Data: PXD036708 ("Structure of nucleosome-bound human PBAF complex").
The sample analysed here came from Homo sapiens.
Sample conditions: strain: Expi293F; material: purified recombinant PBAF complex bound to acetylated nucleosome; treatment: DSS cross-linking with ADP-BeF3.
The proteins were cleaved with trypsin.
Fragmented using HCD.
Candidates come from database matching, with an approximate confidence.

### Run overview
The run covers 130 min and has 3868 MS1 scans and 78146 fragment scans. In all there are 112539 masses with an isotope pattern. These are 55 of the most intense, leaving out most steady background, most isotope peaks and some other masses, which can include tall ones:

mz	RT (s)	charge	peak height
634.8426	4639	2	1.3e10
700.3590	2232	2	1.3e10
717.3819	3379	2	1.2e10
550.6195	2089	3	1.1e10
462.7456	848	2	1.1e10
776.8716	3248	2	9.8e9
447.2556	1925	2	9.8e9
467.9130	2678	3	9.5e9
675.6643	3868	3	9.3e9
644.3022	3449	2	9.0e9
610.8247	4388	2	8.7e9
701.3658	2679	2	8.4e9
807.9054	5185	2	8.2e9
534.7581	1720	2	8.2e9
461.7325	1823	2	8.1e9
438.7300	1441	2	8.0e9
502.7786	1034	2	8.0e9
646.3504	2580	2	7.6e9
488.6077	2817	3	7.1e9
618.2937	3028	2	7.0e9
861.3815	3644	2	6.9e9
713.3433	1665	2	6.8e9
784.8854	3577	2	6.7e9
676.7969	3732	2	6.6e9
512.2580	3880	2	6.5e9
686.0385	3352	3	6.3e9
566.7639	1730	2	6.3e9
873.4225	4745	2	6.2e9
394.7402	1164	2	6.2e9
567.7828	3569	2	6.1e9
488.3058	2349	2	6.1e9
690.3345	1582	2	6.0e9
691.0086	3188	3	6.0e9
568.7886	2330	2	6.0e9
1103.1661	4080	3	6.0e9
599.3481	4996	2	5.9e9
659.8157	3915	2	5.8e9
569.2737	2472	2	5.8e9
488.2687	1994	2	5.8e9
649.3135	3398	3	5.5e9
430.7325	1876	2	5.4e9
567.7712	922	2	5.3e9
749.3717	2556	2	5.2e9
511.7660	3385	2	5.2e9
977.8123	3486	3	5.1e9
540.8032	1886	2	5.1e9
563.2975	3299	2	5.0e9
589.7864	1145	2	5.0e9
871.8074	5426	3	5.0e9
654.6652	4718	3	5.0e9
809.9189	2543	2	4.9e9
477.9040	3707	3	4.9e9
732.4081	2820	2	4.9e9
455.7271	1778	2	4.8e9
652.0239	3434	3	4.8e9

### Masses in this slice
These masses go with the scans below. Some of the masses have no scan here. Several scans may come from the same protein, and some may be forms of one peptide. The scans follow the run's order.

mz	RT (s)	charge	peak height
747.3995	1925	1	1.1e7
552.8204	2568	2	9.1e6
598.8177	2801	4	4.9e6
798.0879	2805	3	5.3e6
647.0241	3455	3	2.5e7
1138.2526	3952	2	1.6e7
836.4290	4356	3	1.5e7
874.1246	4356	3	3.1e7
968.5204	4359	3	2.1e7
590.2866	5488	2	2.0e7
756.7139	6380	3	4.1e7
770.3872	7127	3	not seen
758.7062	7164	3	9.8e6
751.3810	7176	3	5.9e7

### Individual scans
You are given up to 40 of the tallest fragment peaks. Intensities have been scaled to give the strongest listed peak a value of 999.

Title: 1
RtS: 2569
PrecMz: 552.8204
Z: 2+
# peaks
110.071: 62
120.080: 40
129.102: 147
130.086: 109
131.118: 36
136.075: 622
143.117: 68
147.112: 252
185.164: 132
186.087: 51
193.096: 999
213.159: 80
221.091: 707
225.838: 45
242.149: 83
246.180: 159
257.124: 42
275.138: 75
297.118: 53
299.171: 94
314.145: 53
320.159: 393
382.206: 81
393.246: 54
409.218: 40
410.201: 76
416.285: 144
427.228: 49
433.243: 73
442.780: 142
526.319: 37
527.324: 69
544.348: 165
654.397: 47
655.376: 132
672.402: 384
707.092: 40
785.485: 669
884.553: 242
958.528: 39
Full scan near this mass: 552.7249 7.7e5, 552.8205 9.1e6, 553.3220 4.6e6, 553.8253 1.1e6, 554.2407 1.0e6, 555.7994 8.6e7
Annotation: 193.096 is a2; 221.091 is b2; 785.485 is y7; 136.075 is imm. Y; 320.159 is b3; 672.402 is y6; 147.112 is y1; 884.553 is y8; 544.348 is y5; 246.180 is y2; 129.102 is y1-H2O; 416.285 is y4; 442.780 is y8++; 655.376 is y6-NH3; 185.164 is internal VL-CO; 130.086 is y1-NH3; 299.171 is internal QGI; 242.149 is internal LQ; 213.159 is internal VL; 433.243 is b4; 393.246 is y7++; 314.145 is internal QQG; 186.087 is internal QG; 427.228 is internal LQQG; 257.124 is internal QQ; 958.528 is b9
ID: GYVLQQGIVK (0.99)
From: Actin-like protein 6A (ACTL6A, O96019) (or a close relative)

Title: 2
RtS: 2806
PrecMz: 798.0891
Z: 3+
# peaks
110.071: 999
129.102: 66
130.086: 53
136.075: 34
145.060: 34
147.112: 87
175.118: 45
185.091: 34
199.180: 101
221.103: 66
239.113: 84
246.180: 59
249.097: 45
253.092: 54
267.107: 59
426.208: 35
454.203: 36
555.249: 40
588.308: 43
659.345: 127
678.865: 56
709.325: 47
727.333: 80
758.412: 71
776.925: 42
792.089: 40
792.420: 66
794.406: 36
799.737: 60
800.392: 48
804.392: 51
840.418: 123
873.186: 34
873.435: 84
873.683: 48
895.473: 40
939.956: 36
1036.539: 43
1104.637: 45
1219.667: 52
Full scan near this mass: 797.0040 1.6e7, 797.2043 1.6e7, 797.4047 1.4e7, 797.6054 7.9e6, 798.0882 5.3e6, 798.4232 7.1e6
Annotation: 110.071 is imm. H; 840.418 is b9; 147.112 is y1; 239.113 is internal TH; 727.333 is b8; 129.102 is y1-H2O; 221.103 is internal TH-H2O; 792.420 is p-NH3+++; 246.180 is y2; 678.865 is y12++; 253.092 is internal HD; 130.086 is y1-NH3; 1219.667 is y11; 804.392 is b16++; 709.325 is b8-H2O; 1104.637 is y10; 1036.539 is b11; 776.925 is y14++; 792.089 is p-H2O+++; 555.249 is b6; 454.203 is b5; 426.208 is a5; 136.075 is imm. Y; 145.060 is b2
ID: SGATHTTAIPVHDGYVLQQGIVK (0.99)
From: Actin-like protein 6A (ACTL6A, O96019) (or a close relative)

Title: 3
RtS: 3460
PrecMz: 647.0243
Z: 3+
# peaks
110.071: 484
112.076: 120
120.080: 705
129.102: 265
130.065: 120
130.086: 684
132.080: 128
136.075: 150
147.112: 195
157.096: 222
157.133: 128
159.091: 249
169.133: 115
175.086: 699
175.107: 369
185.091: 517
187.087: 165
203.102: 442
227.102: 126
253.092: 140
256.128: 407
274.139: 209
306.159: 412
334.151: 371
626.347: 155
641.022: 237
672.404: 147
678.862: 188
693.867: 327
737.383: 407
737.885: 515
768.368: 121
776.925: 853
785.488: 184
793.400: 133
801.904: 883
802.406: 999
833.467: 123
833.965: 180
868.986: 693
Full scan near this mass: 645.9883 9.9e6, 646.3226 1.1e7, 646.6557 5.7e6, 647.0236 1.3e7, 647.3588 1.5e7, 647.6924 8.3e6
Relative to scan 2, the neutral mass is about 453.19 Da lighter. The peaks in common include scan 2's y1, y12++ and y14++. Moved by the same mass: scan 2's b8 to 274.139 (b3 here).
Annotation: 776.925 is y14++; 868.986 is y16++; 130.086 is y1-NH3; 185.091 is b2-H2O; 110.071 is imm. H; 203.102 is b2; 256.128 is b3-H2O; 175.107 is a2; 129.102 is y1-H2O; 641.022 is p-H2O+++; 274.139 is b3; 147.112 is y1; 678.862 is y12++; 785.488 is y7; 833.965 is y15++ isotope; 136.075 is imm. Y; 672.404 is y6; 253.092 is internal HD; 833.467 is y15++
ID: TTAIPVHDGYVLQQGIVK (0.90)
From: Actin-like protein 6A (ACTL6A, O96019) (or a close relative)

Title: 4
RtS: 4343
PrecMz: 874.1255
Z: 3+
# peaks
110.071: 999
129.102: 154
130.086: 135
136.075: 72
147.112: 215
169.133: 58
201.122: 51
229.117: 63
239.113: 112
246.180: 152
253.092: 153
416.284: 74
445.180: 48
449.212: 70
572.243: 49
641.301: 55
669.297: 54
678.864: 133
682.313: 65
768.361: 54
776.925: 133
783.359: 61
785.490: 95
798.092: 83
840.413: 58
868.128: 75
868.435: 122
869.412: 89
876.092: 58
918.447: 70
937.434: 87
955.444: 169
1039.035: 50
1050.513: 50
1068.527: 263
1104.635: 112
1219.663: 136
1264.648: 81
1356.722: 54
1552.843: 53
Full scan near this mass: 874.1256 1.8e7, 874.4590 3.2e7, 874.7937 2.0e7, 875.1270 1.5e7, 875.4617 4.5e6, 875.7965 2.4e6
Relative to scan 2, the neutral mass is about 228.11 Da heavier. The peaks in common include that scan's y1, y2, y10, y11, y12++ and y14++. Moved by the same mass: scan 2's b5 to 682.313 (b7 here), b6 to 783.359 (b8 here), b8 to 955.444 (b10 here), b9 to 1068.527 (b11 here), b11 to 1264.648 (b13 here).
Annotation: 110.071 is imm. H; 1068.527 is b11; 147.112 is y1; 955.444 is b10; 129.102 is y1-H2O; 253.092 is internal HD; 246.180 is y2; 1219.663 is y11; 130.086 is y1-NH3; 678.864 is y12++; 776.925 is y14++; 239.113 is internal TH; 1104.635 is y10; 785.490 is y7; 937.434 is b10-H2O; 798.092 is y23+++; 1264.648 is b13; 868.128 is p-H2O+++; 416.284 is y4; 136.075 is imm. Y; 918.447 is b18++; 449.212 is internal PVHD; 682.313 is b7; 229.117 is b2; 783.359 is b8; 669.297 is internal PVHDGY; 1356.722 is y12; 1552.843 is y14; 201.122 is a2; 1050.513 is b11-H2O
ID: LDSGATHTTAIPVHDGYVLQQGIVK (0.99)
From: Actin-like protein 6A (ACTL6A, O96019) (or a close relative)

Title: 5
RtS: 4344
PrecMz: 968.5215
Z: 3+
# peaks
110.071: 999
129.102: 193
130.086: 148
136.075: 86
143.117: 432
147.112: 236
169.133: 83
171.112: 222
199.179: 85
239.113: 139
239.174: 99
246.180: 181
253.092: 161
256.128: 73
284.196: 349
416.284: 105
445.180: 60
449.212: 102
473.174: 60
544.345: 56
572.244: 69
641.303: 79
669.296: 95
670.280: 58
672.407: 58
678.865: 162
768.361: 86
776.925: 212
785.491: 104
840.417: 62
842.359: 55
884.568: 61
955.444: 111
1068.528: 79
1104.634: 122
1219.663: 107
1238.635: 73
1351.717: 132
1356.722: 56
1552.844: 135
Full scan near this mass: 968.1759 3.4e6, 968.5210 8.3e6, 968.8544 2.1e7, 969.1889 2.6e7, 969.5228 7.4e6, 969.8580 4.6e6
Relative to scan 4, this peptide measures about 283.19 Da heavier. Shared peaks include that scan's y4, y7, y10, y11, y12, y12++, y14 and y14++. Moved by the same mass: scan 4's b10 to 1238.635 (b13 here), b11 to 1351.717 (b14 here).
Annotation: 110.071 is imm. H; 143.117 is a2; 284.196 is b3; 147.112 is y1; 171.112 is b2; 776.925 is y14++; 129.102 is y1-H2O; 246.180 is y2; 678.865 is y12++; 253.092 is internal HD; 130.086 is y1-NH3; 239.113 is internal TH; 1552.844 is y14; 1351.717 is b14; 1104.634 is y10; 1219.663 is y11; 416.284 is y4; 785.491 is y7; 449.212 is internal PVHD; 669.296 is internal PVHDGY; 136.075 is imm. Y; 1238.635 is b13; 473.174 is internal HDGY; 672.407 is y6; 544.345 is y5; 1356.722 is y12
ID: GLILDSGATHTTAIPVHDGYVLQQGIVK (0.99)
From: Actin-like protein 6A (ACTL6A, O96019)

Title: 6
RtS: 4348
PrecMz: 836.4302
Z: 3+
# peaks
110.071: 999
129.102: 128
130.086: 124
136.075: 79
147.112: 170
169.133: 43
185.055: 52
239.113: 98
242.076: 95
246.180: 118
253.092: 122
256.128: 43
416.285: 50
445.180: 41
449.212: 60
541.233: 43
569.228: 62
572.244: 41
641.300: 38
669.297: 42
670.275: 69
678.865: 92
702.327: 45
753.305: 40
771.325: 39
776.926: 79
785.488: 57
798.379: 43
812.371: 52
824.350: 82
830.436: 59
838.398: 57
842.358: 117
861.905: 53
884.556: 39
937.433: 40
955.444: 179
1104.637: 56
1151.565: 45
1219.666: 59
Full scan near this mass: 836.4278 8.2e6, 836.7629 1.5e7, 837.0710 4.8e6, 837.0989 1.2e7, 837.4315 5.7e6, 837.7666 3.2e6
Compared with scan 4, the neutral mass is about 113.09 Da lighter. The two peak together, so the shorter may have broken off the longer in the ion source. Recurring here: that scan's y1, y2, y4, y7, y10, y11, y12++ and y14++. Shifted by that mass: that scan's b7 to 569.228 (b6 here), b8 to 670.275 (b7 here), b10 to 842.358 (b9 here), b11 to 955.444 (b10 here), b13 to 1151.565 (b12 here).
Annotation: 110.071 is imm. H; 955.444 is b10; 147.112 is y1; 129.102 is y1-H2O; 130.086 is y1-NH3; 253.092 is internal HD; 246.180 is y2; 842.358 is b9; 239.113 is internal TH; 242.076 is b3-H2O; 678.865 is y12++; 824.350 is b9-H2O; 776.926 is y14++; 136.075 is imm. Y; 670.275 is b7; 569.228 is b6; 449.212 is internal PVHD; 1219.666 is y11; 785.488 is y7; 1104.637 is y10; 861.905 is b17++; 185.055 is b2-H2O; 812.371 is b16++; 416.285 is y4; 1151.565 is b12; 702.327 is b14++; 541.233 is a6; 669.297 is internal PVHDGY; 937.433 is b10-H2O; 771.325 is b8; 884.556 is y8
ID: DSGATHTTAIPVHDGYVLQQGIVK (0.99)
From: Actin-like protein 6A (ACTL6A, O96019) (or a close relative)

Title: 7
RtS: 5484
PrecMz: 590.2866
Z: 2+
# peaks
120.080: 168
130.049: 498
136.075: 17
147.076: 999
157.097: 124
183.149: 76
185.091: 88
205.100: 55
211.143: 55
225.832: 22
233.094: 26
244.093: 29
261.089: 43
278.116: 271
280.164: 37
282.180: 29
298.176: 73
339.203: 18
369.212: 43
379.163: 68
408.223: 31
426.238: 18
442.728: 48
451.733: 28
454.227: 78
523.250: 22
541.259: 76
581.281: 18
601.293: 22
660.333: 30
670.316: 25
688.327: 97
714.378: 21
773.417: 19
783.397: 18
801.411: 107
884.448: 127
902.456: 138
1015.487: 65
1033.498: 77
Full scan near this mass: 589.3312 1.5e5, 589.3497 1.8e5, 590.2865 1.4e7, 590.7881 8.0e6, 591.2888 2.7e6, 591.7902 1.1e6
Annotation: 147.076 is y1; 130.049 is y1-NH3; 278.116 is y2; 120.080 is imm. F; 902.456 is b9; 884.448 is b9-H2O; 157.097 is a2; 801.411 is b8; 688.327 is b7; 185.091 is b2; 454.227 is internal PLAGD; 1033.498 is b10; 541.259 is b6; 183.149 is internal PL-CO; 298.176 is b3; 379.163 is y3; 1015.487 is b10-H2O; 211.143 is internal PL; 205.100 is internal TM-CO; 261.089 is y2-NH3; 369.212 is b4; 280.164 is b3-H2O; 408.223 is b5-H2O; 660.333 is a7; 244.093 is internal AGD; 282.180 is internal PLA; 233.094 is internal TM; 670.316 is b7-H2O; 523.250 is b6-H2O; 601.293 is internal PLAGDF; 773.417 is a8; 339.203 is internal PLAG; 426.238 is b5; 783.397 is b8-H2O; 581.281 is p-H2O++
ID: SPLAGDFITMQ (0.99)
From: Actin-like protein 6A (ACTL6A, O96019)

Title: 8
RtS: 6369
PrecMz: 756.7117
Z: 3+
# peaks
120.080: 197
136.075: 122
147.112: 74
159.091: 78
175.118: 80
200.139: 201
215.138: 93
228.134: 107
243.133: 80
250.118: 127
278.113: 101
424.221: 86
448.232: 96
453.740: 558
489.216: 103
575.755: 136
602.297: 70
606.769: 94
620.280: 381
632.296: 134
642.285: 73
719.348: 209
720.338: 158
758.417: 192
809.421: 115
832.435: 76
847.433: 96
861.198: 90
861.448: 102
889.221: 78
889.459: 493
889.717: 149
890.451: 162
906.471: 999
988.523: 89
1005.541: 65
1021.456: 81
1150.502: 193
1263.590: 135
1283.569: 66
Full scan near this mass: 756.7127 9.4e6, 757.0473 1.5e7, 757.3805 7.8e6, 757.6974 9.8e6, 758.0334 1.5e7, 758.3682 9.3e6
Annotation: 906.471 is y8; 453.740 is y8++; 200.139 is internal NI-CO; 120.080 is imm. F; 1150.502 is b9; 1263.590 is b10; 136.075 is imm. Y; 809.421 is y7; 228.134 is internal NI; 489.216 is internal PPYM; 215.138 is a2; 988.523 is y9-NH3; 1021.456 is b8; 243.133 is b2; 147.112 is y1; 602.297 is internal PPYMI; 1005.541 is y9
ID: ELFQEM[+15.9949]NIELVPPYMIASK (0.90)
From: Actin-like protein 6A (ACTL6A, O96019)
Likely co-fragmented peptide: NYAEYQVC[+57.0215]LAAVGLVGDLC[+57.0215]R, charge 3, m/z 757.70; its peaks: 175.118 is y1; 278.113 is b2; 448.232 is y3; 620.280 is y5; 719.348 is y6; 832.435 is y7; 889.459 is y8; 1283.569 is b11

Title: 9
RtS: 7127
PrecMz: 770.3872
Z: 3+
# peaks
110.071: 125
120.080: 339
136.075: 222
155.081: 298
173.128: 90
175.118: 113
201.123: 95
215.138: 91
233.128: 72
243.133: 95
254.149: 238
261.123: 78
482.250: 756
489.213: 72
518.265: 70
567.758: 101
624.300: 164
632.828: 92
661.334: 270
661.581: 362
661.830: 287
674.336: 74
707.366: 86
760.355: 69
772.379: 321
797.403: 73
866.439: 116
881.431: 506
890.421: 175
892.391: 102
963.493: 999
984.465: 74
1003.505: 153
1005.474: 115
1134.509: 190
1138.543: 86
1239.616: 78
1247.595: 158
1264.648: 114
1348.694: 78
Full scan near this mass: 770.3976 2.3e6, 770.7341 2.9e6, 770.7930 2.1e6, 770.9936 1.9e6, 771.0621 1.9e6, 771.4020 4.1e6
Annotation: 963.493 is y8; 482.250 is y8++; 120.080 is imm. F; 136.075 is imm. Y; 1134.509 is b9; 1247.595 is b10; 866.439 is y7; 1005.474 is b8; 892.391 is b7; 201.123 is y4-NH3++; 243.133 is b2; 215.138 is a2; 261.123 is internal PY; 233.128 is internal PY-CO; 518.265 is b4
ID: ELFQEMNIELVPPYM[+57.0215]IASK (0.35) or none of these (0.65)
From: Actin-like protein 6A (ACTL6A, O96019), if the peptide is right

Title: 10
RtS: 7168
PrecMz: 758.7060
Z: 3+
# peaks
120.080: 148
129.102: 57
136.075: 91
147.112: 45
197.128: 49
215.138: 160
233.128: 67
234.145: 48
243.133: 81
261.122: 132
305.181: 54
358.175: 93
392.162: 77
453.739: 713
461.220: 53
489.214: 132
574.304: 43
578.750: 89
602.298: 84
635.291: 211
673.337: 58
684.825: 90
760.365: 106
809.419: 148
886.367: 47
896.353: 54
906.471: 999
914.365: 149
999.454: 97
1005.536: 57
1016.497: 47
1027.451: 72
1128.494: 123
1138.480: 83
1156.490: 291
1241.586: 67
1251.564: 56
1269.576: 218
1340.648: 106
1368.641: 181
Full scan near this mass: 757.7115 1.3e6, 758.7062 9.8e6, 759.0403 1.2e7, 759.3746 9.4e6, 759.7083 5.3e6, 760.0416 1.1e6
Relative to scan 8, the neutral mass is about 5.98 Da heavier. The peaks in common include that scan's b2, y1, y7, y8, y8++ and y9. Moved by the same mass: scan 8's b8 to 1027.451, b9 to 1156.490, b10 to 1269.576.
Annotation: 906.471 is y8; 453.739 is y8++; 1156.490 is b9; 1269.576 is b10; 1368.641 is b11; 215.138 is a2; 914.365 is b7; 809.419 is y7; 120.080 is imm. F; 489.214 is internal PPYM; 261.122 is internal PY; 1128.494 is a9; 1340.648 is a11; 999.454 is a8; 358.175 is internal PPY; 136.075 is imm. Y; 602.298 is internal PPYMI; 1138.480 is b9-H2O; 243.133 is b2; 392.162 is internal PYM; 1027.451 is b8; 1241.586 is a10; 233.128 is internal PY-CO; 673.337 is internal PPYMIA; 1005.536 is y9; 129.102 is y1-H2O; 1251.564 is b10-H2O; 896.353 is b7-H2O; 305.181 is y3; 197.128 is internal VP; 234.145 is y2; 1016.497 is y17++; 886.367 is a7; 147.112 is y1
ID: ELFQEMNIELVPPYMIASK and a sodium ion in place of a proton (+21.982 Da), position not fixed by the fragments (0.90)
From: Actin-like protein 6A (ACTL6A, O96019)

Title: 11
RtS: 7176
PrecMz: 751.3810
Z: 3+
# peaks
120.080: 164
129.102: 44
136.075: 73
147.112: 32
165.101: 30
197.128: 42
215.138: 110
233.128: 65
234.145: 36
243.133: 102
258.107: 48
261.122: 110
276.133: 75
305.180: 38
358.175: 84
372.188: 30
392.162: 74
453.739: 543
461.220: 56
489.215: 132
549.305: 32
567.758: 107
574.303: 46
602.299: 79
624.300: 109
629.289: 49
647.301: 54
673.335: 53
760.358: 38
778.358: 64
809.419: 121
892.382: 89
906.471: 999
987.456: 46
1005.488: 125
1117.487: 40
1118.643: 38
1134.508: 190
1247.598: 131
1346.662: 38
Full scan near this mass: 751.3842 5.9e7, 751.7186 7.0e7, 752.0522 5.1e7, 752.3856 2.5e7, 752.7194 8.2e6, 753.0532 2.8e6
Compared with scan 8, the neutral mass is about 15.99 Da lighter. Recurring here: that scan's b2, y1, y7, y8 and y8++. Moved by the same mass: scan 8's b9 to 1134.508, b10 to 1247.598.
Annotation: 906.471 is y8; 453.739 is y8++; 1134.508 is b9; 120.080 is imm. F; 489.215 is internal PPYM; 1247.598 is b10; 809.419 is y7; 215.138 is a2; 261.122 is internal PY; 243.133 is b2; 892.382 is b7; 358.175 is internal PPY; 602.299 is internal PPYMI; 276.133 is internal FQ; 392.162 is internal PYM; 136.075 is imm. Y; 233.128 is internal PY-CO; 647.301 is b5; 673.335 is internal PPYMIA; 629.289 is b5-H2O; 258.107 is internal QE; 987.456 is b8-H2O; 129.102 is y1-H2O; 197.128 is internal VP; 1117.487 is b9-NH3; 1346.662 is b11; 305.180 is y3; 234.145 is y2; 549.305 is y5; 147.112 is y1; 372.188 is b3-H2O
ID: ELFQEMNIELVPPYMIASK (0.99)
From: Actin-like protein 6A (ACTL6A, O96019)

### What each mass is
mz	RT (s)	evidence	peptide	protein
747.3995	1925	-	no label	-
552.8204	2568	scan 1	GYVLQQGIVK	ACTL6A (or a close relative)
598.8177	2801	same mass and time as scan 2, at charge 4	SGATHTTAIPVHDGYVLQQGIVK	ACTL6A (or a close relative)
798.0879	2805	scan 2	SGATHTTAIPVHDGYVLQQGIVK	ACTL6A (or a close relative)
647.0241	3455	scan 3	TTAIPVHDGYVLQQGIVK	ACTL6A (or a close relative)
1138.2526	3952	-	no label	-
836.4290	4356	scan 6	DSGATHTTAIPVHDGYVLQQGIVK	ACTL6A (or a close relative)
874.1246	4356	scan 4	LDSGATHTTAIPVHDGYVLQQGIVK	ACTL6A (or a close relative)
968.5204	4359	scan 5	GLILDSGATHTTAIPVHDGYVLQQGIVK	ACTL6A
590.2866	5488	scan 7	SPLAGDFITMQ	ACTL6A
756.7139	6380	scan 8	ELFQEM[+15.9949]NIELVPPYMIASK	ACTL6A
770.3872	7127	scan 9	ELFQEMNIELVPPYM[+57.0215]IASK (only a guess)	ACTL6A, if the peptide is right
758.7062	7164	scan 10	ELFQEMNIELVPPYMIASK with a sodium ion in place of a proton (+21.982 Da) (unlocalised)	ACTL6A
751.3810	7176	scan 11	ELFQEMNIELVPPYMIASK	ACTL6A

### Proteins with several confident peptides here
- Scans 1, 2, 3, 4, 5, 6, 7, 8, 10 and 11: 8 peptides of Actin-like protein 6A (ACTL6A, O96019). These scans cover residues 167-205 and 208-226 of its 429 residues. 5 of the peptides could also come from a close relative. Scan 9 may belong here too.